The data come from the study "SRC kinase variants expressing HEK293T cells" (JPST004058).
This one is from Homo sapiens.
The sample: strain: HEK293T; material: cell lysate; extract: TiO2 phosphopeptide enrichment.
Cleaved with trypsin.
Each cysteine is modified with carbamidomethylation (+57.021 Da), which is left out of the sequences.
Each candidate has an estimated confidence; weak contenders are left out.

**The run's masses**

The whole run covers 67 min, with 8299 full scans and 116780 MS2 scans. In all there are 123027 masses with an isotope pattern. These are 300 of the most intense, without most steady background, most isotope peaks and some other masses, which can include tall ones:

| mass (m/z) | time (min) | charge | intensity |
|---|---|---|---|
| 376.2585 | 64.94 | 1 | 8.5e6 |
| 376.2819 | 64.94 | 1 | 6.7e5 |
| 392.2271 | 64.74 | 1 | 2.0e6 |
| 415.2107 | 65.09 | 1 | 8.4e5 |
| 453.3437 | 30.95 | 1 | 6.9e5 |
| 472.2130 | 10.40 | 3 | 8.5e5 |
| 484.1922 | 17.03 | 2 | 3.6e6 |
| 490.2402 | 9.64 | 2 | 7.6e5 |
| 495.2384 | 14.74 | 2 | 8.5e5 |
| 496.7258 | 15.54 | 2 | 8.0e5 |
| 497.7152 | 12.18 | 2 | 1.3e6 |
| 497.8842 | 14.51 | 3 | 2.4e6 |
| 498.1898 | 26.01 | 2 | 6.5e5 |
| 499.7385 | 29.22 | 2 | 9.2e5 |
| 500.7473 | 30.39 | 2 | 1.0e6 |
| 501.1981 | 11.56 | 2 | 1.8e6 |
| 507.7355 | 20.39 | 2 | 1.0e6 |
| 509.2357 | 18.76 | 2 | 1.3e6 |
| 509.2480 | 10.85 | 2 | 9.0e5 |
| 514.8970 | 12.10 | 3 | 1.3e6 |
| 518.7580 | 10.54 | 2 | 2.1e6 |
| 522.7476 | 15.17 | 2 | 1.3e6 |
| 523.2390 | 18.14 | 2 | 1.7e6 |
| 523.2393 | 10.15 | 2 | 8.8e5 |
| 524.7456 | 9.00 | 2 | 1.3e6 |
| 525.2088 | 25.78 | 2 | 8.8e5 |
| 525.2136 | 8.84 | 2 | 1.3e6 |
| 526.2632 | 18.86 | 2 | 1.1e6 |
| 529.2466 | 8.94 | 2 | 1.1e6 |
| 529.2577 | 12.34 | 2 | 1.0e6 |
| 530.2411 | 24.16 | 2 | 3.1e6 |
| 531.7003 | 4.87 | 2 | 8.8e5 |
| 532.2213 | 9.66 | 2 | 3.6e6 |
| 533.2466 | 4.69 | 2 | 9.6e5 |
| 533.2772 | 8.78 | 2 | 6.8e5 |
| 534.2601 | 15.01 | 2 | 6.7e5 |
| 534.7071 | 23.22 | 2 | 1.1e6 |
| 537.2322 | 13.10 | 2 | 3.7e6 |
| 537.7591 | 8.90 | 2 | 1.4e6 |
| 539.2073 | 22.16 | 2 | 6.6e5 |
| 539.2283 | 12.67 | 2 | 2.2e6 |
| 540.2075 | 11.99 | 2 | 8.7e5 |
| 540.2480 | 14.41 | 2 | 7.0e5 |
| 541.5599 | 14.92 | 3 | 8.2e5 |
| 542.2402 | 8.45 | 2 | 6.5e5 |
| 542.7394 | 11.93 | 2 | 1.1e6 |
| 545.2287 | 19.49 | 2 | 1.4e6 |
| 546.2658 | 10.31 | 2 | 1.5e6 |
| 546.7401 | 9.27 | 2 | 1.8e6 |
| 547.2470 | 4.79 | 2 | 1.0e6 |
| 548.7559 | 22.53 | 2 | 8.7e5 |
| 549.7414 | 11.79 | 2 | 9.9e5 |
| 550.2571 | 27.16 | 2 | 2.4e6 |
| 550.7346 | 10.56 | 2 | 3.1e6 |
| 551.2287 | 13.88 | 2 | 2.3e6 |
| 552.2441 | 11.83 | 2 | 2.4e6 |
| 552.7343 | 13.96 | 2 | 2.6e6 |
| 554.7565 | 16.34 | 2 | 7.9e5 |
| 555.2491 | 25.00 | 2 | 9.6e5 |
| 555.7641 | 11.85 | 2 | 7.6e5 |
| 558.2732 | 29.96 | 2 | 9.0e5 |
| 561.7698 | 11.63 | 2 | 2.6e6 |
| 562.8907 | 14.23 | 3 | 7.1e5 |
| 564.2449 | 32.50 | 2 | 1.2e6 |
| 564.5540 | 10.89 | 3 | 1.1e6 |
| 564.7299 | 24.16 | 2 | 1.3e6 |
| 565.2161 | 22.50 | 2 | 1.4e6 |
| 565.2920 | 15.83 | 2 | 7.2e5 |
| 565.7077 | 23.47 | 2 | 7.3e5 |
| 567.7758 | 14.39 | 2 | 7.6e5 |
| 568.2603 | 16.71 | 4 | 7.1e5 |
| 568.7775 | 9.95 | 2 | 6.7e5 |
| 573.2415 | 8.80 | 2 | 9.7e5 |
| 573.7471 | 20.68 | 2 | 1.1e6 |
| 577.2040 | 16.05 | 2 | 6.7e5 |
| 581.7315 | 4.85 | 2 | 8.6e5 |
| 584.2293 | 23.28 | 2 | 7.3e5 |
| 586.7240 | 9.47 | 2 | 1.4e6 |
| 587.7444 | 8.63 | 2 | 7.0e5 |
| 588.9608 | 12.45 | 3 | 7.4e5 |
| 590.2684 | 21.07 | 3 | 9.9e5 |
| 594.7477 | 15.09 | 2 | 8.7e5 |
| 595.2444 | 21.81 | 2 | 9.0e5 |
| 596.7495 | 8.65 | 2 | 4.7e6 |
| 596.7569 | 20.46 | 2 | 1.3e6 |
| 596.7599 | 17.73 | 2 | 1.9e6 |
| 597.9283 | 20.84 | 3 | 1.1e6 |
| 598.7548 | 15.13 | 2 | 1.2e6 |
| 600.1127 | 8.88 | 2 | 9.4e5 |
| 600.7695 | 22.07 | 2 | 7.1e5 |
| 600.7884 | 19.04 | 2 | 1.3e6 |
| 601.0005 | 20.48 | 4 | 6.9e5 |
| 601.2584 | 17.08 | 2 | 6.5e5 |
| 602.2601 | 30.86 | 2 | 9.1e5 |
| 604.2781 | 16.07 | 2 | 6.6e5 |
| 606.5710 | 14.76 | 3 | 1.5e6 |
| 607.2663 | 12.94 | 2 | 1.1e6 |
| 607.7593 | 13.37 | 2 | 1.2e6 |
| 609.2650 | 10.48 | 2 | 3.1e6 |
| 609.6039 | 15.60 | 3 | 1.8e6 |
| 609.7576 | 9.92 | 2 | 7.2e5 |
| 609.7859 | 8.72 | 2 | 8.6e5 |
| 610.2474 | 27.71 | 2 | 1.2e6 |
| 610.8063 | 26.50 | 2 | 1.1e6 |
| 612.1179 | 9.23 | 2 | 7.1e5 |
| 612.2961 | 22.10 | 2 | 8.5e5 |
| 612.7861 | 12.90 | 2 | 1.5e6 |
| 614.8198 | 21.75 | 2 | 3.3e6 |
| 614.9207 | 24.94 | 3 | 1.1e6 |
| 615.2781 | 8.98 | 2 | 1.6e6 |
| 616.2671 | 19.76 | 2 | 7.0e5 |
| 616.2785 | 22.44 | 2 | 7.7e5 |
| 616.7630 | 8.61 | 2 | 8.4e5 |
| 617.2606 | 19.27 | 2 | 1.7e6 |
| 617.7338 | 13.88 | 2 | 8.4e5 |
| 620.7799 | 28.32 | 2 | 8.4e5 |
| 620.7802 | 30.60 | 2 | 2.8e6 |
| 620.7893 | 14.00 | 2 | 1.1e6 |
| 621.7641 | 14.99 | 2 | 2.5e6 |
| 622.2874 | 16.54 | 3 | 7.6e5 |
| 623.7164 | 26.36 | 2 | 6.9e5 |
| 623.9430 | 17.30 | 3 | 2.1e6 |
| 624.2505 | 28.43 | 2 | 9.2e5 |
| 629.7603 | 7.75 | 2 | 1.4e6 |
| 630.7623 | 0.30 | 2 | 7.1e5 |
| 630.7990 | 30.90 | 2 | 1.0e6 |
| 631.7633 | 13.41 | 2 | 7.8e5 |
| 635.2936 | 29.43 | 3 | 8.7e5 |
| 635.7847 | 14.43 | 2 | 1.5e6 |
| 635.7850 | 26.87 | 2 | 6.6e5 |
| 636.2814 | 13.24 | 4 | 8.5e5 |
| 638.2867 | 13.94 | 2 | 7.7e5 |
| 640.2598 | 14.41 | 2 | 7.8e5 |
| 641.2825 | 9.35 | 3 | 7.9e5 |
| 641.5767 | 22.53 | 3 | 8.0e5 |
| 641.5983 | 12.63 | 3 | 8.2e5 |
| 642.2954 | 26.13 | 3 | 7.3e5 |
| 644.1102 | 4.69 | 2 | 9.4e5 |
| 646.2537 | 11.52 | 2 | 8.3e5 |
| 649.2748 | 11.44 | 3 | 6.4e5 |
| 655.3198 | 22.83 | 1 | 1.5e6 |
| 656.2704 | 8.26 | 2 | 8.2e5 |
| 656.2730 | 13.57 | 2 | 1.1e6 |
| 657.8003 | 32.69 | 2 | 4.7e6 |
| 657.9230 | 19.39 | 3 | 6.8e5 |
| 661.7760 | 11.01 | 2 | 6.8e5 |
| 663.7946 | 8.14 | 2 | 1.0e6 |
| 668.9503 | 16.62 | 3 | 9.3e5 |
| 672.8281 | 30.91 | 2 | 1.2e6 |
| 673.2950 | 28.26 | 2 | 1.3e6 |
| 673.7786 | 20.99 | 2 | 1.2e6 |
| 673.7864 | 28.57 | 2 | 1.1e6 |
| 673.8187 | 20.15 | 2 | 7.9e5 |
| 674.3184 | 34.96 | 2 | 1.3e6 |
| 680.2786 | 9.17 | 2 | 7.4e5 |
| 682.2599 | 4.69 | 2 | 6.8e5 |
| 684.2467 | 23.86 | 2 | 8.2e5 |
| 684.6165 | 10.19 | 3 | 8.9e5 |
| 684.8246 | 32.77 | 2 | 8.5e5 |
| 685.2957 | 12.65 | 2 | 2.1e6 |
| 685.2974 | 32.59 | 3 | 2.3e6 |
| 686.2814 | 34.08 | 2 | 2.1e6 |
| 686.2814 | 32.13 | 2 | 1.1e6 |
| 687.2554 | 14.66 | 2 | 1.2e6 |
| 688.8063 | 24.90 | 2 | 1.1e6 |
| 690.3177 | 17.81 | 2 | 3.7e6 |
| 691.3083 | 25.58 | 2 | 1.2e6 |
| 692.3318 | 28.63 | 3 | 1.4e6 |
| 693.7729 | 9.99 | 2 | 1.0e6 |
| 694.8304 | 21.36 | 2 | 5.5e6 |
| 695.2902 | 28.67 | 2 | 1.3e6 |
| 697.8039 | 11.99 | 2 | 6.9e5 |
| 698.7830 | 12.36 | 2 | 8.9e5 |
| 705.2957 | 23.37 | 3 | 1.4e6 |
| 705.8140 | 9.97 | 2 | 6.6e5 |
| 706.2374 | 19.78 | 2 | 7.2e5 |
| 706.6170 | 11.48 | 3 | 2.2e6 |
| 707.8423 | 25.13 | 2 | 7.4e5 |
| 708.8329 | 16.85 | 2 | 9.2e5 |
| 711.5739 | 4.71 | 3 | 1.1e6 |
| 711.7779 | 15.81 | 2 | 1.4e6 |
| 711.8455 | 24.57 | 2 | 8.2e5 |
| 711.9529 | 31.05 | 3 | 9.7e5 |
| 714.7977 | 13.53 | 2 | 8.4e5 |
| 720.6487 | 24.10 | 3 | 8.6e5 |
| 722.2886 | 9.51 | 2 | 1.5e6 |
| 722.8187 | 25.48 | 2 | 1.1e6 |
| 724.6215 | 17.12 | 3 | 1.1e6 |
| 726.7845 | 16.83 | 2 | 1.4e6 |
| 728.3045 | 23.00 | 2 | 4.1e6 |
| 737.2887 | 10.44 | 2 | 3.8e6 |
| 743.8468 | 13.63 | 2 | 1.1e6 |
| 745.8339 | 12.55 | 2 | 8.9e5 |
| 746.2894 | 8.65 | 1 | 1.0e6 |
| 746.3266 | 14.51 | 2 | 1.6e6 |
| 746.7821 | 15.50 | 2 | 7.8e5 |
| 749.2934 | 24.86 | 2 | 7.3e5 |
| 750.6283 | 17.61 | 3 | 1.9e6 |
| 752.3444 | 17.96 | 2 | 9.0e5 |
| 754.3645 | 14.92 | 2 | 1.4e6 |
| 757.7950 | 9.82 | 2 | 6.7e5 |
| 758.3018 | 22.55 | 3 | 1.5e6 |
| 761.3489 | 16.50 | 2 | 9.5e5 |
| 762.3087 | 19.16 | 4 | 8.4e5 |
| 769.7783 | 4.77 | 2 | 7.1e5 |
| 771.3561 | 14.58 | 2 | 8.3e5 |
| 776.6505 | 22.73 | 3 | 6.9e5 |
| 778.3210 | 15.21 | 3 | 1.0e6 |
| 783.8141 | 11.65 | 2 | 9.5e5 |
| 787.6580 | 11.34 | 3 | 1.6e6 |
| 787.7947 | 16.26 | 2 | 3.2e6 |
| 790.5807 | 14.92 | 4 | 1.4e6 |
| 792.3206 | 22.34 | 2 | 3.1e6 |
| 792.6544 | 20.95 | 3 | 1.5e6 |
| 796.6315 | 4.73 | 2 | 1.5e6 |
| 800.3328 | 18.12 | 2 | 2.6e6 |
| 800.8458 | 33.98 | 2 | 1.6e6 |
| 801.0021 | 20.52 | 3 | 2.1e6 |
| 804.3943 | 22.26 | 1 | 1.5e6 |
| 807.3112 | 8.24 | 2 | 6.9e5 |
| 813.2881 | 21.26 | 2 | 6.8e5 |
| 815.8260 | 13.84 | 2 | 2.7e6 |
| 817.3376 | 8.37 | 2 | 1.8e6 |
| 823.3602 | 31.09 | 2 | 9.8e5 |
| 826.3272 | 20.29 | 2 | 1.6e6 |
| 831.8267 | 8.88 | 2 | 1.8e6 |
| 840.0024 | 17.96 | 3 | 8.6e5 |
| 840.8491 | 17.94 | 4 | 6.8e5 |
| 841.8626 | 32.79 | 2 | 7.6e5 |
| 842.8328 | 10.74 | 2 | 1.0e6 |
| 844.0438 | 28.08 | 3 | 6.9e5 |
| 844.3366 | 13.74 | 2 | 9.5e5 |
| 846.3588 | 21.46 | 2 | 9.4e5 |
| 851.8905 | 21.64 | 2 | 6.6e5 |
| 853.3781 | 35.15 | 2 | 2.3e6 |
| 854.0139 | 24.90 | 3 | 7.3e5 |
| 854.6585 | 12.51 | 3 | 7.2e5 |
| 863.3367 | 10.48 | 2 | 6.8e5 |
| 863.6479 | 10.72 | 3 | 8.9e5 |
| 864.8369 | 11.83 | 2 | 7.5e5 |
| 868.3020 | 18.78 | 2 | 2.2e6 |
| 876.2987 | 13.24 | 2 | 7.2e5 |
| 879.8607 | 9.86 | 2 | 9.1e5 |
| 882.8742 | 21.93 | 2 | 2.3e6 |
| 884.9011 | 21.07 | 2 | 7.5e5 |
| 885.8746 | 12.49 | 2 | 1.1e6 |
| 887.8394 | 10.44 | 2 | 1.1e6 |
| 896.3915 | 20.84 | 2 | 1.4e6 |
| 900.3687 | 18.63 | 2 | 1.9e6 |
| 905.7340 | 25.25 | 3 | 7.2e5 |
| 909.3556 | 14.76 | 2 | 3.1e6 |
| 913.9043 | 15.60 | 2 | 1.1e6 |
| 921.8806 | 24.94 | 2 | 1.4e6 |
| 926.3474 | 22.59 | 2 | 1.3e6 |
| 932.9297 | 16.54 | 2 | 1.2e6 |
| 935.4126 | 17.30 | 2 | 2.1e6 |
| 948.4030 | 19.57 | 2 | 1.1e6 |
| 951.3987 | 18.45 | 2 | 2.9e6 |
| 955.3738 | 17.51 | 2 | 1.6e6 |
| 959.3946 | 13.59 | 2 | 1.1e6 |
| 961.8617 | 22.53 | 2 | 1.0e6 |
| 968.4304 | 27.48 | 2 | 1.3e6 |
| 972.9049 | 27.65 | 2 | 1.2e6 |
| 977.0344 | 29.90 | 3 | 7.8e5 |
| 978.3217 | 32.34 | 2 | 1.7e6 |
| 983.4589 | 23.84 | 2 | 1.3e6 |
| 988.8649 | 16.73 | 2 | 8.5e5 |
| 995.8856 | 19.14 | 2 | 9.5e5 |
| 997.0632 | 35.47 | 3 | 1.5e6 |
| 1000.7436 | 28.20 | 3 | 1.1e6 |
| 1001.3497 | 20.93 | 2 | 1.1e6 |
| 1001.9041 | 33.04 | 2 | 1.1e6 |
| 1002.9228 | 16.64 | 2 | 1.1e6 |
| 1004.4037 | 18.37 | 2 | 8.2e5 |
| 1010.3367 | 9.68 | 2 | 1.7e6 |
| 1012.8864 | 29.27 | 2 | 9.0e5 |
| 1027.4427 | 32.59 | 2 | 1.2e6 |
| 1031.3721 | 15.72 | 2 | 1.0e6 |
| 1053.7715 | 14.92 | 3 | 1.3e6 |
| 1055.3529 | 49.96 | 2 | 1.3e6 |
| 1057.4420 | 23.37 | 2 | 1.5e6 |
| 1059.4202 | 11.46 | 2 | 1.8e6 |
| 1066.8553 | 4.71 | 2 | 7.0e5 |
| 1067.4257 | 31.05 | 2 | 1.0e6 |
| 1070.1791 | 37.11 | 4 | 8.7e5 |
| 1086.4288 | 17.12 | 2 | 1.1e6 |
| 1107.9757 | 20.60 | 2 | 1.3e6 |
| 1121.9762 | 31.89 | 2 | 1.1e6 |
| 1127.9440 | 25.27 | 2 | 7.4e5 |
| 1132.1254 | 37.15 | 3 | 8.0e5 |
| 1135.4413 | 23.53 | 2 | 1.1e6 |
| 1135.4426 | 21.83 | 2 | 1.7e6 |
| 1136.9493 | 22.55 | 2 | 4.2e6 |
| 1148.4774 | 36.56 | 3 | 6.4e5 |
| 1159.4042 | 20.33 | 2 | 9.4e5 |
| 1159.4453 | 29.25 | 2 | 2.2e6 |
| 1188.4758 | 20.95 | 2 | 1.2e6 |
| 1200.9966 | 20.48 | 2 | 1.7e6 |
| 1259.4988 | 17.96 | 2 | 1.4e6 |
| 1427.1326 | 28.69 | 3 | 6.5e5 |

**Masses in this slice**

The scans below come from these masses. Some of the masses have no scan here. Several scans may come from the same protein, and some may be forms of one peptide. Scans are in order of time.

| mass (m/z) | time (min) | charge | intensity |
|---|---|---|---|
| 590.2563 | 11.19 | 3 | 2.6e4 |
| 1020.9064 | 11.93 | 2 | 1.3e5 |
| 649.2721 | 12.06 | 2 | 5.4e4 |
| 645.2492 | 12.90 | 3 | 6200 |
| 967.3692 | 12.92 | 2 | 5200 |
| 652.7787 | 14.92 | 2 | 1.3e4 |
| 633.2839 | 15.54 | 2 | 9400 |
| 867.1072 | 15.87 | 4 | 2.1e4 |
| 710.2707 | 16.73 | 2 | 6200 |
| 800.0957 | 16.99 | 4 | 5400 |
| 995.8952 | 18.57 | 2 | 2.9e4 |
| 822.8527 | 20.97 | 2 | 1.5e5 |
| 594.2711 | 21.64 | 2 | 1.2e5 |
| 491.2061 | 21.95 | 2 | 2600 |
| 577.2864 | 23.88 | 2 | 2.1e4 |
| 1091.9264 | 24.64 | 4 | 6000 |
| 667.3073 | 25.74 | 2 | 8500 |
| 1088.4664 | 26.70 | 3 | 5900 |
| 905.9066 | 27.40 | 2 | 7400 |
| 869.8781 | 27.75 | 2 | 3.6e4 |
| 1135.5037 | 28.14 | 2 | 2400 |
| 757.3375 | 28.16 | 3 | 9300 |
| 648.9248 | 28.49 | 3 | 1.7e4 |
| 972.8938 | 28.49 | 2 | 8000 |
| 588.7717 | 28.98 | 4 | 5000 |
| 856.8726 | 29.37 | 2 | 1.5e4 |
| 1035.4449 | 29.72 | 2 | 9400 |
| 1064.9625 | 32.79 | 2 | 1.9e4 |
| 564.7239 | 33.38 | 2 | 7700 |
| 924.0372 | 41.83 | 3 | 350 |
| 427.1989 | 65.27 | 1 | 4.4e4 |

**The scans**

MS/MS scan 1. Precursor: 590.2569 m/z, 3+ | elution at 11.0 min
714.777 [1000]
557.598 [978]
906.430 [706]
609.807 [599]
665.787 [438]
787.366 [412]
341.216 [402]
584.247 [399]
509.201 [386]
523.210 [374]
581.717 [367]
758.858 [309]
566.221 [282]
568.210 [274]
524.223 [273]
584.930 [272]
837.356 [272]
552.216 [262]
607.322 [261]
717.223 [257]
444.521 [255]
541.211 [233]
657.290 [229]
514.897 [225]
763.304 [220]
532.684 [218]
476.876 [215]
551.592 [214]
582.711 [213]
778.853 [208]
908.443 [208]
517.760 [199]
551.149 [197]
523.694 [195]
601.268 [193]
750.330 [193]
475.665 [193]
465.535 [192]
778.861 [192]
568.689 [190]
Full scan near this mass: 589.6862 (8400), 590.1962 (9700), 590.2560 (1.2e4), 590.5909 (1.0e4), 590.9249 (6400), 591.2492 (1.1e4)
Peak labels:
y3	341.216
y9++	517.760
b6	551.149
precursor-H3PO4+++	557.598
internal PSDHE	566.221
b12++	581.717
precursor-H2O+++	584.247
b13-H3PO4++	601.268
y5	607.322
y11++	609.807
b14-H3PO4++	665.787
b14++	714.777
b8-H2O	717.223
y14++	750.330
y15-H3PO4++	758.858
b15++	763.304
y16-H3PO4++	787.366
y8	906.430
Assignment: PGDGGS(ph)PSKPSDHEPPK (prob. 0.99)
Source protein: Insulin receptor substrate 4 (IRS4, O14654)

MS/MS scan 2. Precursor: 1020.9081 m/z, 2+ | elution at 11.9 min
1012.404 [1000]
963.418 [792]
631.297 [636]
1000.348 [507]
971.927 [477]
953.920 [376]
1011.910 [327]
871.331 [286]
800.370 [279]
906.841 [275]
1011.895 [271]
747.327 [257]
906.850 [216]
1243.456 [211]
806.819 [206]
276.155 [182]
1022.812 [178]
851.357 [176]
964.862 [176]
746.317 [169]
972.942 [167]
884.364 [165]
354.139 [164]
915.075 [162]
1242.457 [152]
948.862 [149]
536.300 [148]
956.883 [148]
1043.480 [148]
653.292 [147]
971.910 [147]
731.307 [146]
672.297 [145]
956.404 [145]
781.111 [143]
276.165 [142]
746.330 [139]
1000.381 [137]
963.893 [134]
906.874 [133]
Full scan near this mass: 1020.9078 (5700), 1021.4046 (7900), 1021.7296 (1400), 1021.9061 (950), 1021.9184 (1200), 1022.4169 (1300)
Peak labels:
y2	276.155
y5	631.297
b6-H2O	653.292
y6	746.317
y13++	806.819
y14++	871.331
y15++	906.850
precursor-H3PO4++	971.910
y8	1000.348
precursor-H2O++	1011.895
precursor-NH3++	1012.404
y10	1242.457
y10 isotope	1243.456
Assignment: EVAENQQNQSS(ph)DPEEEK (prob. 0.60); EVAENQQNQS(ph)SDPEEEK (prob. 0.40)
The fragments leave the site open.
Source protein: Band 4.1-like protein 2 (EPB41L2, O43491)

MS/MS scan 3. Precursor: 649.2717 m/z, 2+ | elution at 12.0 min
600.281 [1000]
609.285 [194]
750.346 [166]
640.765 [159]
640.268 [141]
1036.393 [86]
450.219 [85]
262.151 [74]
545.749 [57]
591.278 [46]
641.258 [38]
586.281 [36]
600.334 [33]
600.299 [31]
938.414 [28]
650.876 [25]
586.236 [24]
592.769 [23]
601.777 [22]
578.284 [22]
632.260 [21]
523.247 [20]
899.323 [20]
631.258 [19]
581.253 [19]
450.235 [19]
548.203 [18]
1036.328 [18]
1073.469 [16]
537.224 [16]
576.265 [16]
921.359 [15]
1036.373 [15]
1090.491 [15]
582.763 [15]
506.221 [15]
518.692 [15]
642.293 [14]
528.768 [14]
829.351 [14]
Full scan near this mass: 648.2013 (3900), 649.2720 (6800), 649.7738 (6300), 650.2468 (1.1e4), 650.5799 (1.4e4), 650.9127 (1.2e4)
Peak labels:
y2	262.151
b4-H3PO4	450.219
y4	506.221
b8++	518.692
y8++	537.224
b4	548.203
precursor-H3PO4++	600.281
precursor-H2O++	640.268
precursor-NH3++	640.765
y6	750.346
y7-H2O	899.323
b7	921.359
b8-H3PO4	938.414
b8	1036.393
Assignment: HSRS(ph)PFEDSR (prob. 0.98)
Source protein: Insulin receptor substrate 4 (IRS4, O14654)

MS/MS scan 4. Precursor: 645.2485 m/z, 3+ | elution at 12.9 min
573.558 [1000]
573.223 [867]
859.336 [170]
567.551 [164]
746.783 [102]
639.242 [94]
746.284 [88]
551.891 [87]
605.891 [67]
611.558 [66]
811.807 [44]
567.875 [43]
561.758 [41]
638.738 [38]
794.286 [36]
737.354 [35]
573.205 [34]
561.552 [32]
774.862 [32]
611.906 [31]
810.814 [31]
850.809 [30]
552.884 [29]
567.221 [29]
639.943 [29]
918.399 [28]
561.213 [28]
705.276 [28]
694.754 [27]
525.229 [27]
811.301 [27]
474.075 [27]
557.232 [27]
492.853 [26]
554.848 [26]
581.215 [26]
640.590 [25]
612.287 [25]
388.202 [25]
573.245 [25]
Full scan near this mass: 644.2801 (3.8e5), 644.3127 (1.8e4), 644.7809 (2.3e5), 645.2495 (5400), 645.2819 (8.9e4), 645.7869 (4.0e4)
Peak labels:
y14+++	573.223
y14+++ isotope	573.558
y9++	581.215
y10++	638.738
precursor-H2O+++	639.242
y12++	746.284
y12++ isotope	746.783
y13++	810.814
y14-NH3++	850.809
y14++	859.336
y8	918.399
Assignment: TDPENTDY(ph)TM(ox)EHGATR (prob. 0.85); anything else (prob. 0.15)
Source protein: Splicing factor YJU2 (YJU2, Q9BW85)

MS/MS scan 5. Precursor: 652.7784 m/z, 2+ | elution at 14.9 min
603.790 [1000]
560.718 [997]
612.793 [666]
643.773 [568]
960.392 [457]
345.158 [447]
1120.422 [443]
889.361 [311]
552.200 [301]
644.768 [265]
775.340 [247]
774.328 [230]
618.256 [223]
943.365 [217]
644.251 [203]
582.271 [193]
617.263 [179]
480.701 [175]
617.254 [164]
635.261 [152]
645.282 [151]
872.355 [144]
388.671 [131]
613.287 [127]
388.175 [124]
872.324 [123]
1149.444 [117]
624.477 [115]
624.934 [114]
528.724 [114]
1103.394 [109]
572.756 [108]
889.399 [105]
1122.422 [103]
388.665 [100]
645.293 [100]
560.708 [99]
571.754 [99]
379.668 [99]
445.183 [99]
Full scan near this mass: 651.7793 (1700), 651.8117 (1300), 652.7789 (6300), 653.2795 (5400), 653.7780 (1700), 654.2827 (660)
Peak labels:
b3	345.158
y6++	445.183
y7++	480.701
y8-NH3++	552.200
y8++	560.718
precursor-H3PO4++	603.790
y9++	617.254
precursor-H2O++	643.773
precursor-NH3++	644.251
y4	645.282
y5	774.328
y6-NH3	872.324
y6	889.361
y7-NH3	943.365
y7	960.392
y8-NH3	1103.394
y8	1120.422
Assignment: ALCADEY(ph)RAR (prob. 0.99)
Source protein: Insulin receptor substrate 4 (IRS4, O14654)

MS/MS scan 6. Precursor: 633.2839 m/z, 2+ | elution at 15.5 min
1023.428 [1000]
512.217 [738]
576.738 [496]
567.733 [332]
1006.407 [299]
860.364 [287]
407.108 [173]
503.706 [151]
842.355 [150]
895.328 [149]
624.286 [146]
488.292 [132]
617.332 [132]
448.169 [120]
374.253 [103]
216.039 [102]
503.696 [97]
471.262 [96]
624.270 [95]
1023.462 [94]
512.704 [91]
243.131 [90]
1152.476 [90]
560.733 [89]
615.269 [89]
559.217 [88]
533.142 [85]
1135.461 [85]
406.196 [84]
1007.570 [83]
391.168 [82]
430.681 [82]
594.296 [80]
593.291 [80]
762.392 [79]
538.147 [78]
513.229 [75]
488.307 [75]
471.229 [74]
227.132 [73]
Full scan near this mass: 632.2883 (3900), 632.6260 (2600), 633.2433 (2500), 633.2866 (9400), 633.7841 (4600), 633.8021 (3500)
Peak labels:
Y(ph) immonium	216.039
b2	243.131
y3	374.253
b3	406.196
y6++	430.681
internal ENAR	471.229
y4-NH3	471.262
y4	488.292
y7-NH3++	503.706
y7++	512.217
y8-H2O++	567.733
y8++	576.738
y5	617.332
precursor-H2O++	624.270
y6-H2O	842.355
y6	860.364
y7-NH3	1006.407
y7	1023.428
y8	1152.476
Assignment: LEYY(ph)ENARK (prob. 0.99)
Source protein: Insulin receptor substrate 4 (IRS4, O14654)

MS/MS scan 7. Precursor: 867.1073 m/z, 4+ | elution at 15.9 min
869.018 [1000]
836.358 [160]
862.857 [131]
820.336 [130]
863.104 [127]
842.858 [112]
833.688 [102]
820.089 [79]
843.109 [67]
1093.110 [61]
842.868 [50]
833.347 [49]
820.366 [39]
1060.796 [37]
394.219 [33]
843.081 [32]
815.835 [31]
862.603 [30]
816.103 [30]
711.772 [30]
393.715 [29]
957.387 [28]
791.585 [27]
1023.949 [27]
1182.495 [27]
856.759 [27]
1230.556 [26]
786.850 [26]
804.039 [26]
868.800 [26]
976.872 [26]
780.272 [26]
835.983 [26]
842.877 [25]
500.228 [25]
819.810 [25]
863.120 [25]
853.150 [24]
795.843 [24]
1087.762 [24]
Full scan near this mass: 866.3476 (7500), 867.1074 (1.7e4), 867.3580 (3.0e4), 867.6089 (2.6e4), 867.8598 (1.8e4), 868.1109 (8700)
Peak labels: no assignments
Assignment: none found

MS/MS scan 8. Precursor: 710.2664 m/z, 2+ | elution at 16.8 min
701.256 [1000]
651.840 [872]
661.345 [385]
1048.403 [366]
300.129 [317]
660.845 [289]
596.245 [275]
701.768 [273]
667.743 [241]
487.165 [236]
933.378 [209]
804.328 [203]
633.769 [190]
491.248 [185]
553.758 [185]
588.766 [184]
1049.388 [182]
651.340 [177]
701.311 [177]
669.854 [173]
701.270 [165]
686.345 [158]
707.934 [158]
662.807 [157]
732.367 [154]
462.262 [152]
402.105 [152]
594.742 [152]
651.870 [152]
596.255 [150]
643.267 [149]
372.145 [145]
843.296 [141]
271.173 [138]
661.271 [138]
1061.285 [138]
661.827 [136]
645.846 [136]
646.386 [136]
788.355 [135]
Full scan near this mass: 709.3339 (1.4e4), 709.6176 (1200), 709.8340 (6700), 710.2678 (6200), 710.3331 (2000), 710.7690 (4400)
Peak labels:
y2-NH3	271.173
b3	487.165
precursor-H3PO4++	661.271
precursor-H2O++	701.256
y6	804.328
y7	933.378
y8	1048.403
b7	1061.285
Assignment: Y(ph)KDESDY(ph)ALR (prob. 0.90)
Source protein: Protein SPT2 homolog (SPTY2D1, Q68D10)

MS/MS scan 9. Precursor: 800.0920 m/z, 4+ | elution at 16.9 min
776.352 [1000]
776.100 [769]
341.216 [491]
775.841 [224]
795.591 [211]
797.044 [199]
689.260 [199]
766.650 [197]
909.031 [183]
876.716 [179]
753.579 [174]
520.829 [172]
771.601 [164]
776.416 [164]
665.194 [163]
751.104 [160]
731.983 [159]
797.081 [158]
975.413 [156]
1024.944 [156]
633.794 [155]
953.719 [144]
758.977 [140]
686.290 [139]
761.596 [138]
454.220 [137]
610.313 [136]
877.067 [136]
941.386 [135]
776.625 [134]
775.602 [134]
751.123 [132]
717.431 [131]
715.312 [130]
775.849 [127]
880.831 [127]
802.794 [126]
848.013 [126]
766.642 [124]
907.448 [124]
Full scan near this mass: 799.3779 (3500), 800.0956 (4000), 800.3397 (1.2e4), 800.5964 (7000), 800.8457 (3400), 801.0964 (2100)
Peak labels:
y3	341.216
b14++	715.312
y29++++	753.579
precursor-H3PO4++++	775.602
precursor-H3PO4++++ isotope	775.849
precursor-H2O++++	795.591
b20-H3PO4++	941.386
Assignment: DAAS(ph)KPSGEGSFSKPGDGGS(ph)PSKPSDHEPPK (prob. 0.10); DAASKPS(ph)GEGSFSKPGDGGS(ph)PSKPSDHEPPK (prob. 0.10); DAASKPSGEGSFS(ph)KPGDGGS(ph)PSKPSDHEPPK (prob. 0.05); DAASKPSGEGS(ph)FSKPGDGGS(ph)PSKPSDHEPPK (prob. 0.05); anything else (prob. 0.70)
The fragments leave the site open.
Source protein: Insulin receptor substrate 4 (IRS4, O14654), if the peptide is right

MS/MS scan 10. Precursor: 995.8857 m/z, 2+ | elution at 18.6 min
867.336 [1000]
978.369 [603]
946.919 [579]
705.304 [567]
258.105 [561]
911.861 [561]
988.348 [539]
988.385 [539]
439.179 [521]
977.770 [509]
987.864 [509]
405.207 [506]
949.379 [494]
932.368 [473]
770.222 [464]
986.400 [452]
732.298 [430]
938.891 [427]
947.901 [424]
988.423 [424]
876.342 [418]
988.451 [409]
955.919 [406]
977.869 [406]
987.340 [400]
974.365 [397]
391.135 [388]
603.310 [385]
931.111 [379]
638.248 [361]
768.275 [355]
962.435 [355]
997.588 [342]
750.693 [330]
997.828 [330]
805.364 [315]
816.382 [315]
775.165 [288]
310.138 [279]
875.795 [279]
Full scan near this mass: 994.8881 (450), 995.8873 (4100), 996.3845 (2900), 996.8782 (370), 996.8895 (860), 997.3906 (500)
Peak labels:
b2	258.105
y3	405.207
b4-NH3	439.179
y5	603.310
y13++	768.275
y7	805.364
y15++	867.336
Assignment: QEPTSESS(ph)MEDSPTTER (prob. 0.35); QEPTSES(ph)SMEDSPTTER (prob. 0.30); QEPTS(ph)ESSMEDSPTTER (prob. 0.15); QEPTSESSMEDS(ph)PTTER (prob. 0.10)
The fragments leave the site open.
Source protein: TATA-binding protein-associated factor 172 (BTAF1, O14981)

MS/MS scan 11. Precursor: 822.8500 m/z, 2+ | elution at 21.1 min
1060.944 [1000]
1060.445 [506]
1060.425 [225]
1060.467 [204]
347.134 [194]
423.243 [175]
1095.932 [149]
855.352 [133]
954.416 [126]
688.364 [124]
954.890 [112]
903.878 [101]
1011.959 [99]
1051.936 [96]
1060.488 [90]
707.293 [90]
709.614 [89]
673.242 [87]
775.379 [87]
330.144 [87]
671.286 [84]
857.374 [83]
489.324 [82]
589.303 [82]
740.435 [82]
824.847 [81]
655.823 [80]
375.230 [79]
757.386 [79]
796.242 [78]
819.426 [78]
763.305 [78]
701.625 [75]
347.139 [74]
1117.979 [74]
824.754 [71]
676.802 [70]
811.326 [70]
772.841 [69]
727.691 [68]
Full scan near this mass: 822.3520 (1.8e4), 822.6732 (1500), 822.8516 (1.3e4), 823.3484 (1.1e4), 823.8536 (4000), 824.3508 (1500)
Peak labels:
y3	375.230
b7-NH3	673.242
y6	688.364
y7-H3PO4	757.386
y7	855.352
y8	954.416
Assignment: ESSANNSVS(ph)PSESLR picked at isotope +1 (prob. 0.65); anything else (prob. 0.35)
Source protein: Transducin-like enhancer protein 3 (TLE3, Q04726), if the peptide is right

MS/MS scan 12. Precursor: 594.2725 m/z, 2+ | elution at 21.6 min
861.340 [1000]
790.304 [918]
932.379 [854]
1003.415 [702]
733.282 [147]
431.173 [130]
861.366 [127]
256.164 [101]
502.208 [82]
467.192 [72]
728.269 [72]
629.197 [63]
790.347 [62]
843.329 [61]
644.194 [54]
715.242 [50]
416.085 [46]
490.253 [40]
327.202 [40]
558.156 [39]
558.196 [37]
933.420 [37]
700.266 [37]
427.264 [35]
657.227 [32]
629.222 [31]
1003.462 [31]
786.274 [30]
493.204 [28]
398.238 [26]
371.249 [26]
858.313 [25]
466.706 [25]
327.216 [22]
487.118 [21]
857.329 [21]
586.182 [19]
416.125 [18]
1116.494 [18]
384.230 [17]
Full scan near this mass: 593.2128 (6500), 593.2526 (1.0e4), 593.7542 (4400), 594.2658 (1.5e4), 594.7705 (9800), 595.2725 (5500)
Peak labels:
b3	256.164
b4	327.202
b5	398.238
internal GY(ph)D	416.085
y7++	431.173
y4	490.253
y9-H2O++	493.204
y9++	502.208
y5	733.282
y6	790.304
y7-H2O	843.329
y7	861.340
y8	932.379
y9	1003.415
y10	1116.494
Assignment: ALAAAGY(ph)DVEK (prob. 0.99)
Source protein: Histone H1.4 (H1-4, P10412) (or a close relative)

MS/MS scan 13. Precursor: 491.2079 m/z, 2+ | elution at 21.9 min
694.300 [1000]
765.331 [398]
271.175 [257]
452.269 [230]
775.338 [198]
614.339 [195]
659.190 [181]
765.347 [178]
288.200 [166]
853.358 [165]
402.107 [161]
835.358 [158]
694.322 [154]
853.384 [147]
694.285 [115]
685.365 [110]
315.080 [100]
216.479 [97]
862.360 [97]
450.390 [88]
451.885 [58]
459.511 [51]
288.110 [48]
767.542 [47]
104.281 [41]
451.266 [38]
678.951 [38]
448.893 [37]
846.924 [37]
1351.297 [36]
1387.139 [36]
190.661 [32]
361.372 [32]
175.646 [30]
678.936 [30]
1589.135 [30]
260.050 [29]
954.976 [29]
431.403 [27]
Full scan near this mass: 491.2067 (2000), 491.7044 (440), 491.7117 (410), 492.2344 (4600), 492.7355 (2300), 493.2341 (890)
Peak labels:
y2-NH3	271.175
y2	288.200
internal SAY(ph)	402.107
y3	451.266
y4	694.300
y5	765.331
Assignment: ESAY(ph)YLR (prob. 0.70); ES(ph)AYYLR (prob. 0.30)
The fragments leave the site open.
Source protein: Torsin-1A-interacting protein 1 (TOR1AIP1, Q5JTV8)

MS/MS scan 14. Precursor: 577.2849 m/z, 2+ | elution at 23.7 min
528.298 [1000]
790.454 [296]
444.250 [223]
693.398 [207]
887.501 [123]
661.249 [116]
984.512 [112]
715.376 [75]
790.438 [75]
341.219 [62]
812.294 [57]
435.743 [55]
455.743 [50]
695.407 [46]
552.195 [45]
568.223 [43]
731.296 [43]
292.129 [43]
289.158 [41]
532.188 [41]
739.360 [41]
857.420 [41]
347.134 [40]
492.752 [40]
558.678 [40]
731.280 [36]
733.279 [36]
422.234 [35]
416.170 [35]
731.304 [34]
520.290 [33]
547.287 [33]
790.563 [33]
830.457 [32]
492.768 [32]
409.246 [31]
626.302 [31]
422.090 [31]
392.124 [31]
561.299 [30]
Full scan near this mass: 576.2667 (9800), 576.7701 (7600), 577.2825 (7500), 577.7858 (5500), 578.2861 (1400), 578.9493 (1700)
Peak labels:
y3	341.219
y9-NH3++	435.743
y9++	444.250
precursor-H3PO4++	528.298
internal PPPAPS	547.287
y7	693.398
b8-H3PO4	715.376
y8	790.438
y9	887.501
Assignment: VS(ph)PPPAPSPPK (prob. 0.90)
Source protein: Insulin receptor substrate 4 (IRS4, O14654)

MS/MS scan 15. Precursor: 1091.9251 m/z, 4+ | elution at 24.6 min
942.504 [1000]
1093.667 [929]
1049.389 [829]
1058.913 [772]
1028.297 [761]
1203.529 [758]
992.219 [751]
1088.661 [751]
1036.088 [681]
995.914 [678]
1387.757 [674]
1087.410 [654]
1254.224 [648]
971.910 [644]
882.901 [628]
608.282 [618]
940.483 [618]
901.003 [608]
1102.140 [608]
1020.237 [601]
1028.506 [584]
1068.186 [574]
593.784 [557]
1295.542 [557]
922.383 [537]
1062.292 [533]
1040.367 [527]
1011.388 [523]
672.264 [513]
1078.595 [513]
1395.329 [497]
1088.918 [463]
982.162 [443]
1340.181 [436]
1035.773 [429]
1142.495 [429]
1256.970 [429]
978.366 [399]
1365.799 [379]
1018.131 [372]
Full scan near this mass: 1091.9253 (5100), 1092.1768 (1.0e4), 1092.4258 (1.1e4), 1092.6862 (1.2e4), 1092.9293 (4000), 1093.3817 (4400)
Peak labels: no assignments
Assignment: unassigned

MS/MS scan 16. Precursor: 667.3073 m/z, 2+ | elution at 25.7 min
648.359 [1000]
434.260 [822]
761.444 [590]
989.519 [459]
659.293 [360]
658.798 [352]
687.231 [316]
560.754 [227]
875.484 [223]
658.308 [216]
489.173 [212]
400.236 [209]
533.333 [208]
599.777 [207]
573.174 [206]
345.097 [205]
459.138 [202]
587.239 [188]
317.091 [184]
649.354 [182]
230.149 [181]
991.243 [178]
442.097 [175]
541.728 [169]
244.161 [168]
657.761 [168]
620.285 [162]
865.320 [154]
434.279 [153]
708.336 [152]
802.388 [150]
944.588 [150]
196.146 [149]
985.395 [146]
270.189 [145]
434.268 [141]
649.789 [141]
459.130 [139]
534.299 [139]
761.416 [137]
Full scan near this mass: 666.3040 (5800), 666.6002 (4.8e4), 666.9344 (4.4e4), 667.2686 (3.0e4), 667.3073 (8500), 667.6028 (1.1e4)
Peak labels:
y2-H2O	230.149
a2	317.091
y4	434.260
b3-NH3	442.097
b3	459.130
y5	533.333
b4	573.174
y6	648.359
precursor-H2O++	658.308
precursor-NH3++	658.798
y7	761.444
y8	875.484
y9	989.519
Assignment: TY(ph)NNLDVSVTK (prob. 0.90); T(ph)YNNLDVSVTK (prob. 0.05)
The fragments leave the site open.
Source protein: 5'-AMP-activated protein kinase subunit gamma-1 (PRKAG1, P54619)

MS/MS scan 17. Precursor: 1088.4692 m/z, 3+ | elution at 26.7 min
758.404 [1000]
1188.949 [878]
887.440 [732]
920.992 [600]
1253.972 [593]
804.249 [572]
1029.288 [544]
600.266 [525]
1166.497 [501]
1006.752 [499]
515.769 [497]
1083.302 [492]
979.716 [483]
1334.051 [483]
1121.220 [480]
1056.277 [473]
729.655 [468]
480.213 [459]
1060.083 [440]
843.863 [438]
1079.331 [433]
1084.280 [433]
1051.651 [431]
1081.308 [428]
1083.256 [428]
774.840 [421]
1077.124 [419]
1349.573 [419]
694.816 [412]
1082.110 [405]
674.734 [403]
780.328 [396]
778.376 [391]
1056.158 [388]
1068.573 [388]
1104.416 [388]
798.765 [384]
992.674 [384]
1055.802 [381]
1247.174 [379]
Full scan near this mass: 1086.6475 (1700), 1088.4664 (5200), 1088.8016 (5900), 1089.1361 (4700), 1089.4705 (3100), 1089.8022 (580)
Peak labels: no assignments
Assignment: none found

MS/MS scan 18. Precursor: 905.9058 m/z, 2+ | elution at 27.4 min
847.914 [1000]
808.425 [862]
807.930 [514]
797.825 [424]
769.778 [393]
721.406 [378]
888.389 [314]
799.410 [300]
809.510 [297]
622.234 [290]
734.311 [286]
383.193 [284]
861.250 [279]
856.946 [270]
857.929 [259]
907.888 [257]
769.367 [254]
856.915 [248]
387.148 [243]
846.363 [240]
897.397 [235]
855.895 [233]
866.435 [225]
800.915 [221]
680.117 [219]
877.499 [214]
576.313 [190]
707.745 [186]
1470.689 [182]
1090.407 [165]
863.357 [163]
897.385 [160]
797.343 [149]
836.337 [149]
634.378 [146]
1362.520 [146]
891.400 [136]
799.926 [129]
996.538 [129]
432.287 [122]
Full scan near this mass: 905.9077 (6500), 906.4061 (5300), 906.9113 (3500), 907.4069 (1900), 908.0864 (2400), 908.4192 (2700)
Peak labels:
y4	432.287
y6	634.378
y7	721.406
b7-H3PO4	836.337
precursor-H3PO4++	856.915
y9	877.499
precursor-NH3++	897.385
b9	1090.407
b12-NH3	1362.520
y14-NH3	1470.689
Assignment: RS(ph)S(ph)SELNGVSTTSVVK (prob. 0.30); RS(ph)SS(ph)ELNGVSTTSVVK (prob. 0.30); RSS(ph)S(ph)ELNGVSTTSVVK (prob. 0.30)
The fragments leave the site open.
Source protein: Endophilin-A3 (SH3GL3, Q99963)

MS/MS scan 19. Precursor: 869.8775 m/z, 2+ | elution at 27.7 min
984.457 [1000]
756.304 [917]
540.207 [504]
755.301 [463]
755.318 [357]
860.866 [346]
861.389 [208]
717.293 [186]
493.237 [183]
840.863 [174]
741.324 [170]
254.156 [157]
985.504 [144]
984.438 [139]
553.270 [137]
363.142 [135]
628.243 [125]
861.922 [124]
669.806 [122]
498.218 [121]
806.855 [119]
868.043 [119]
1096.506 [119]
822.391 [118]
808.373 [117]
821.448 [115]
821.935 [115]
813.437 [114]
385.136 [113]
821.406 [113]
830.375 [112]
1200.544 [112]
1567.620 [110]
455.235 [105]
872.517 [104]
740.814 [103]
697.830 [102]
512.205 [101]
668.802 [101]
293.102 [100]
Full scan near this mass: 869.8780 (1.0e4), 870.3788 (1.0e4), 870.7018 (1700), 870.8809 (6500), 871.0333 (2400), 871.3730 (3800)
Peak labels:
b4-H2O	385.136
a5	512.205
b5	540.207
y11++	668.802
y5	717.293
b7	755.301
y6	830.375
precursor-H2O++	860.866
y8	984.457
Assignment: (ac)-SESGHSQPGLY(ph)GIER (prob. 0.90)
Source protein: Nonsense-mediated mRNA decay factor SMG9 (SMG9, Q9H0W8)

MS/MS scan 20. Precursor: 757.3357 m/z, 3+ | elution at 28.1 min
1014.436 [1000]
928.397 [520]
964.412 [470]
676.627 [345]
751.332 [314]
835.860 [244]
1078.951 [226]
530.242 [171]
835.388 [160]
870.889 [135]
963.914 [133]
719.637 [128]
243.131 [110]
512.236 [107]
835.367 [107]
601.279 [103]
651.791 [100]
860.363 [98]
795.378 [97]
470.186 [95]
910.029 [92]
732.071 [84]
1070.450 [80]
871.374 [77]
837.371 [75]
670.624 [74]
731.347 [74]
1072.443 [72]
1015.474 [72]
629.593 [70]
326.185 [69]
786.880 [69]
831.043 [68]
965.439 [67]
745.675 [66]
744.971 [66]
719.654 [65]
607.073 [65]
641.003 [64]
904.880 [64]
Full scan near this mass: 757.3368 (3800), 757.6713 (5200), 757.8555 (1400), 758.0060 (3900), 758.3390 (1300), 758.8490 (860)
Compared with scan 6, the neutral mass is about 1004.43 Da heavier. Recurring here: scan 6's b2 and y6. Shifted by that mass, divided by the ion's charge: that scan's y7++ to 1014.436 (y16++ here), y8++ to 1078.951 (y17++ here).
Peak labels:
b2	243.131
b5-H2O	512.236
b5	530.242
b6	601.279
y16+++	676.627
y17+++	719.637
precursor-H2O+++	751.332
y12++	835.367
y6	860.363
y13++	870.889
y14++	928.397
y15++	963.914
y16++	1014.436
y17-NH3++	1070.450
y17++	1078.951
Assignment: LETADAPARLEY(ph)Y(ph)ENARK (prob. 0.90)
Source protein: Insulin receptor substrate 4 (IRS4, O14654)

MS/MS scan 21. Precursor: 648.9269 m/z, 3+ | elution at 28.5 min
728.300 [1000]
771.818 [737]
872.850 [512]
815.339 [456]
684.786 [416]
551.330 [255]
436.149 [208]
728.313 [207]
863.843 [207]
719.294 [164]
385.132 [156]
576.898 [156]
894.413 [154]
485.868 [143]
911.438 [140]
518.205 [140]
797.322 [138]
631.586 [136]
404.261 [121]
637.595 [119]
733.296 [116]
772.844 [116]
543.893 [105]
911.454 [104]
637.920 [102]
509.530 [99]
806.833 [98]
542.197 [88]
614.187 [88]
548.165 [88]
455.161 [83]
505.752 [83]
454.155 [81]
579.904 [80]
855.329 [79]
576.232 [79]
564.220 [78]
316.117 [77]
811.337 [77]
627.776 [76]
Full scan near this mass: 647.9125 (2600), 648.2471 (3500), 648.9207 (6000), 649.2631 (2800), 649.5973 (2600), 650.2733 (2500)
Peak labels:
b3	316.117
b4-H2O	385.132
y3	404.261
y8++	505.752
y13+++	543.893
y4	551.330
y10++	684.786
y11-H2O++	719.294
y11++	728.300
y12++	771.818
y13++	815.339
y14-H2O++	863.843
y14++	872.850
y7-NH3	894.413
y7	911.438
Assignment: EADSSSDY(ph)VNMDFTKR (prob. 0.99)
Source protein: Insulin receptor substrate 4 (IRS4, O14654)

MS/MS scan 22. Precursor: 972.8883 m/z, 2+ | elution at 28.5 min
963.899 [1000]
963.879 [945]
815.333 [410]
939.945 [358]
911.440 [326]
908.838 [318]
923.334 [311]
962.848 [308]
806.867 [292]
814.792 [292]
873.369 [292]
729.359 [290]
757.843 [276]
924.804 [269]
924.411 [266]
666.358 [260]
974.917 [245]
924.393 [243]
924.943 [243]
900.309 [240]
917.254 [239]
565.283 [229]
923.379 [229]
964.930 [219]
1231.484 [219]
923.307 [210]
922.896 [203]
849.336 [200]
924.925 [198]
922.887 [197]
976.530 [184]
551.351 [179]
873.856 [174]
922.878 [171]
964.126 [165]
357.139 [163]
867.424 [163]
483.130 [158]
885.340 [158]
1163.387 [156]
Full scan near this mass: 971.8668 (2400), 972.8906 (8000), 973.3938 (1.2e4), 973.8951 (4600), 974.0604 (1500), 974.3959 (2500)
Peak labels:
y5	666.358
y13++	815.333
y7	911.440
b8-H2O	917.254
precursor-H2O++	963.879
Assignment: EADSSSDY(ph)VNMDFTKR (prob. 0.40); EADSSS(ph)DYVNMDFTKR (prob. 0.10); anything else (prob. 0.50)
The fragments leave the site open.
Source protein: Insulin receptor substrate 4 (IRS4, O14654), if the peptide is right

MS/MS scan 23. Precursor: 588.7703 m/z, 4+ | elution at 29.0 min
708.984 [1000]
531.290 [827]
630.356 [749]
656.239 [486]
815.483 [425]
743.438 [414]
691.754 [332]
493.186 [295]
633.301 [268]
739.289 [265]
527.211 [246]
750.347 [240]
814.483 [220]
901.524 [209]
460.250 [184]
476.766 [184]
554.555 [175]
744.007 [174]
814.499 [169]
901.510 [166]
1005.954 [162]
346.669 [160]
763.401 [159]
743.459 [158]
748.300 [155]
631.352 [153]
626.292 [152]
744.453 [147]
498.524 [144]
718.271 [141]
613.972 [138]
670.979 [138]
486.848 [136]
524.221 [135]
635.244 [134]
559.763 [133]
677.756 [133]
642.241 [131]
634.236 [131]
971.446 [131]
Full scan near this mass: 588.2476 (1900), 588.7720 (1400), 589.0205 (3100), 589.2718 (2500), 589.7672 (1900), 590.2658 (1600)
Peak labels:
y4	460.250
y5	531.290
y6	630.356
y19+++	708.984
y7	743.438
y8	814.483
Assignment: NIDDGTSDRPY(ph)SHALVAGIDR (prob. 0.65); NIDDGTSDRPYS(ph)HALVAGIDR (prob. 0.10); NIDDGTS(ph)DRPYSHALVAGIDR (prob. 0.10); anything else (prob. 0.15)
The fragments leave the site open.
Source protein: Large ribosomal subunit protein eL27 (RPL27, P61353)

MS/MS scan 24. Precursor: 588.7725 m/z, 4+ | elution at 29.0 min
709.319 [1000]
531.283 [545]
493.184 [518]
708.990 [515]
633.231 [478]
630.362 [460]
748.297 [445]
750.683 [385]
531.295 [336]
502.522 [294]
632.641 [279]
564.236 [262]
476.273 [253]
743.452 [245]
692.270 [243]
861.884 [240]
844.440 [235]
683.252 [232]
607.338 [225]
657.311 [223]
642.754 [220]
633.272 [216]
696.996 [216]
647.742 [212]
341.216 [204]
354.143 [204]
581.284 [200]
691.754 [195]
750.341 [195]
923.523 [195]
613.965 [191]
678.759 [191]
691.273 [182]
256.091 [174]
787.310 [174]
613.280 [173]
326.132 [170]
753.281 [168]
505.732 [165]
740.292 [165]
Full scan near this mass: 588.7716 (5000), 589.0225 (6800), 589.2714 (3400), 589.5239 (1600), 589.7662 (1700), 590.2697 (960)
Peak labels:
b3-NH3	326.132
y9++	476.273
y5	531.283
y16+++	613.280
y6	630.362
b12-H2O++	692.270
y19+++	708.990
y19+++ isotope	709.319
y7	743.452
Assignment: NIDDGTSDRPY(ph)SHALVAGIDR (prob. 0.75); NIDDGTS(ph)DRPYSHALVAGIDR (prob. 0.05); anything else (prob. 0.20)
The fragments leave the site open.
Source protein: Large ribosomal subunit protein eL27 (RPL27, P61353), if the peptide is right

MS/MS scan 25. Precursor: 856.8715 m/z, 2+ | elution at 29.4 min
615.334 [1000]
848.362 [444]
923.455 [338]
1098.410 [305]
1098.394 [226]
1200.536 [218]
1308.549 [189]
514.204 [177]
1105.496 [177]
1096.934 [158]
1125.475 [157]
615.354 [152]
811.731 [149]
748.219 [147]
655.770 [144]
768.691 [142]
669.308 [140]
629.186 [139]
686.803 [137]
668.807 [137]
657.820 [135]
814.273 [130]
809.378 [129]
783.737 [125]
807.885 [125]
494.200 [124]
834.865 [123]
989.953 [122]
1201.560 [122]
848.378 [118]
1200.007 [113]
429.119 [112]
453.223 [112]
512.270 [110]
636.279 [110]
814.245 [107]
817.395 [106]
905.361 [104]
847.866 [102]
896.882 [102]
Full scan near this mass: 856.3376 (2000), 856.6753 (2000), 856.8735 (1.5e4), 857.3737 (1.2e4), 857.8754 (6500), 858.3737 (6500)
Peak labels:
b4	514.204
y5	615.334
y11++	668.807
y11++ isotope	669.308
precursor-H3PO4++	807.885
b6	814.245
precursor-H2O++	847.866
precursor-NH3++	848.362
b9	1098.410
y9-NH3	1125.475
b11	1308.549
Assignment: DNFHGY(ph)NGIPIEEK (prob. 0.90)
Source protein: Protein SPT2 homolog (SPTY2D1, Q68D10)

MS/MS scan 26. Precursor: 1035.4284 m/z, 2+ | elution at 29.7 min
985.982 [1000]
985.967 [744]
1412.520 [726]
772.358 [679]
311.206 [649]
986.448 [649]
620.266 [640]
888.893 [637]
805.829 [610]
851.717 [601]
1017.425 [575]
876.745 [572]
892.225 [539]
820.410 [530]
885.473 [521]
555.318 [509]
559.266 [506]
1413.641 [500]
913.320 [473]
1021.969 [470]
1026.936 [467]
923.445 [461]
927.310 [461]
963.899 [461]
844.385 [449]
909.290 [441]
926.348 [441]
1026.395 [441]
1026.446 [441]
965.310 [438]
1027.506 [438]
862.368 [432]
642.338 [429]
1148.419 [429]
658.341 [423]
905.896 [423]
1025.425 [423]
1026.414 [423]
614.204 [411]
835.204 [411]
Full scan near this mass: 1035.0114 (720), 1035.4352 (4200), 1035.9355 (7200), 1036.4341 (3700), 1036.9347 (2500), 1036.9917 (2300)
Peak labels:
b6	559.266
b7	658.341
y13++	805.829
precursor-H3PO4++	986.448
precursor-H2O++	1026.414
precursor-NH3++	1026.936
y9	1148.419
y11	1412.520
Assignment: VGSESVVYTGDY(ph)NMTPDR (prob. 0.55); anything else (prob. 0.45)
Source protein: Integrator complex subunit 11 (INTS11, Q5TA45), if the peptide is right

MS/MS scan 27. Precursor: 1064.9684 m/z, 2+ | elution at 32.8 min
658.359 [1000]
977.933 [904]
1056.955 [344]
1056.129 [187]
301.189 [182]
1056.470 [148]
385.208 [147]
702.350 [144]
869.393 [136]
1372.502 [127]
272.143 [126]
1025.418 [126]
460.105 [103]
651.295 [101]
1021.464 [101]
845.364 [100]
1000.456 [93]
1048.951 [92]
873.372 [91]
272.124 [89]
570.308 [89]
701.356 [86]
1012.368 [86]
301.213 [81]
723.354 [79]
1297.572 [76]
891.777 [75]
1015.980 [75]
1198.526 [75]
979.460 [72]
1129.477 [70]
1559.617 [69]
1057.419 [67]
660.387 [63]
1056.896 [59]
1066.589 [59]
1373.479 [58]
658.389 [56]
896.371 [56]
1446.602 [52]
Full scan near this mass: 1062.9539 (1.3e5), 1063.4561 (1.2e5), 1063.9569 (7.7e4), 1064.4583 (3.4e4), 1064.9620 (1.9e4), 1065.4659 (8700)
Peak labels:
b3	272.124
y3	301.189
b4	385.208
y6	658.359
b9-NH3	896.371
y17++	977.933
y8	1000.456
precursor-H3PO4++	1015.980
b11	1129.477
y10-H2O	1198.526
b12	1372.502
Assignment: SSPLGQNDNSEY(ph)VPM(ox)LPGK (prob. 0.99)
Source protein: Insulin receptor substrate 4 (IRS4, O14654)

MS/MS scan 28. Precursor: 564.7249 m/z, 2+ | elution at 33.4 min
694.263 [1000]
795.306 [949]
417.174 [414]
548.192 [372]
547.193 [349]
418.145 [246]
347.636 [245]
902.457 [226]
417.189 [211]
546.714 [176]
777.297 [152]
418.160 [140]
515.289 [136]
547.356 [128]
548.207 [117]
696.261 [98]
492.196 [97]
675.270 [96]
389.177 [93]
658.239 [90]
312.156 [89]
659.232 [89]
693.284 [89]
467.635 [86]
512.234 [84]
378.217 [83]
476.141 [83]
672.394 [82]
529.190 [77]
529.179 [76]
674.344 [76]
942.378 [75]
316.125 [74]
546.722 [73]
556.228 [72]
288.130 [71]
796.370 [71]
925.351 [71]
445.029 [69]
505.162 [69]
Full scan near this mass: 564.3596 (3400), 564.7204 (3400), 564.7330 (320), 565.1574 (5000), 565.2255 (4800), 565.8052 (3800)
Peak labels:
b3-H2O	316.125
y4++	347.636
b4-H2O	417.174
y2	418.145
y3-H2O	529.179
y3	547.193
b6-H2O	693.284
y4	694.263
y5-H2O	777.297
y5	795.306
y6-NH3	925.351
y6	942.378
Assignment: EGFTFEY(ph)R (prob. 0.99)
Source protein: CCR4-NOT transcription complex subunit 3 (CNOT3, O75175)

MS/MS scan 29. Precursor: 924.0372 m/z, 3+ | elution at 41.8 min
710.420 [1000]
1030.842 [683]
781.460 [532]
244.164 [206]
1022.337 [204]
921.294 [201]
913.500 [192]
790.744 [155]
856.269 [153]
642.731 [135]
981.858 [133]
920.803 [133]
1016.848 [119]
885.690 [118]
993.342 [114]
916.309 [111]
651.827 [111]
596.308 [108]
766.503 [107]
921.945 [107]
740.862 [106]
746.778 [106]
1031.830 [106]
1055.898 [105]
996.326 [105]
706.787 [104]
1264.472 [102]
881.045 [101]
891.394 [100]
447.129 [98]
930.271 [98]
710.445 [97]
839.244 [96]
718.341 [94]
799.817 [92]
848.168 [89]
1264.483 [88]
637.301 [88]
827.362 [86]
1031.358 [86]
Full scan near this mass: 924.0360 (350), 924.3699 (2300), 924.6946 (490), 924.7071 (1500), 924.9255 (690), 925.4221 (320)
Peak labels:
y2	244.164
b4	447.129
y8	710.420
y9	781.460
b13++	790.744
b14++	856.269
b15-H2O++	920.803
b15-NH3++	921.294
b17-NH3++	1022.337
b17++	1030.842
Assignment: EDDSKDNDSESDY(ph)MFMAPGAGAIPK (prob. 0.85); anything else (prob. 0.15)
Source protein: Insulin receptor substrate 4 (IRS4, O14654)

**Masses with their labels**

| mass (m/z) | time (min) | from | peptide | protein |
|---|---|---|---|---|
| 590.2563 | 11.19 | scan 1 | PGDGGS(ph)PSKPSDHEPPK | IRS4 |
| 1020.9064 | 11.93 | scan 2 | EVAENQQNQSS(ph)DPEEEK (site uncertain) | EPB41L2 |
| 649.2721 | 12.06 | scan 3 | HSRS(ph)PFEDSR | IRS4 |
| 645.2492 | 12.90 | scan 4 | TDPENTDY(ph)TM(ox)EHGATR | YJU2 |
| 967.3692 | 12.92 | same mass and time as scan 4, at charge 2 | TDPENTDY(ph)TM(ox)EHGATR | YJU2 |
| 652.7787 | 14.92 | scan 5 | ALCADEY(ph)RAR | IRS4 |
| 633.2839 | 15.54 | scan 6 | LEYY(ph)ENARK | IRS4 |
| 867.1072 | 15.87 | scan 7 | unassigned | - |
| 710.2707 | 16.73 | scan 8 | Y(ph)KDESDY(ph)ALR | SPTY2D1 |
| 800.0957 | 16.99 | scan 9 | DAAS(ph)KPSGEGSFSKPGDGGS(ph)PSKPSDHEPPK (only a guess) | IRS4, if the peptide is right |
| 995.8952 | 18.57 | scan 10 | QEPTSESS(ph)MEDSPTTER (site uncertain) | BTAF1 |
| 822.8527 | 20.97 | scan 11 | ESSANNSVS(ph)PSESLR picked at isotope +1 (uncertain) | TLE3, if the peptide is right |
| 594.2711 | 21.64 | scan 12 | ALAAAGY(ph)DVEK | H1-4 (or a close relative) |
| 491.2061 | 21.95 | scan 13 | ESAY(ph)YLR (site uncertain) | TOR1AIP1 |
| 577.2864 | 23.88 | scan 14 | VS(ph)PPPAPSPPK | IRS4 |
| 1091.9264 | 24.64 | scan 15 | unassigned | - |
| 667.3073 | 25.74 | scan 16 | TY(ph)NNLDVSVTK (site uncertain) | PRKAG1 |
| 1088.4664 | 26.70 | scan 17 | unassigned | - |
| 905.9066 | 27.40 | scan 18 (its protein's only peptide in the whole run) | RS(ph)S(ph)SELNGVSTTSVVK (site uncertain) | SH3GL3 (rests on one peptide) |
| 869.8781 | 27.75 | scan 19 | (ac)-SESGHSQPGLY(ph)GIER | SMG9 |
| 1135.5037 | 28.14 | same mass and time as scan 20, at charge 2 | LETADAPARLEY(ph)Y(ph)ENARK | IRS4 |
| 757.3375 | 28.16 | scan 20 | LETADAPARLEY(ph)Y(ph)ENARK | IRS4 |
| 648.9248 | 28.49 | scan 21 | EADSSSDY(ph)VNMDFTKR | IRS4 |
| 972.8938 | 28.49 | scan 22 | EADSSSDY(ph)VNMDFTKR (only a guess) | IRS4, if the peptide is right |
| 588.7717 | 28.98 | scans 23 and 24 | NIDDGTSDRPY(ph)SHALVAGIDR (uncertain) | RPL27, if the peptide is right |
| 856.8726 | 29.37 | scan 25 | DNFHGY(ph)NGIPIEEK | SPTY2D1 |
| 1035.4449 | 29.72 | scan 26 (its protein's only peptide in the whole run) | VGSESVVYTGDY(ph)NMTPDR (uncertain) | INTS11, if the peptide is right (rests on one peptide) |
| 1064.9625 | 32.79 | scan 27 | SSPLGQNDNSEY(ph)VPM(ox)LPGK | IRS4 |
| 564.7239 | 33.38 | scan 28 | EGFTFEY(ph)R | CNOT3 |
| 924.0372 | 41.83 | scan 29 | EDDSKDNDSESDY(ph)MFMAPGAGAIPK | IRS4 |
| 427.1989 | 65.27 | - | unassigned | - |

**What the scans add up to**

- Scans 1, 3, 5, 6, 14, 20, 21, 27 and 29: 9 peptides of Insulin receptor substrate 4 (IRS4, O14654). These scans cover residues 100-117, 330-339, 732-741, 750-760, 767-791, 817-835, 867-883 and 914-929 of its 1257 residues. Scans 9 and 22 may belong here too.
- Scans 8 and 25: 2 peptides of Protein SPT2 homolog (SPTY2D1, Q68D10). These scans cover residues 91-104 and 630-639 of its 685 residues.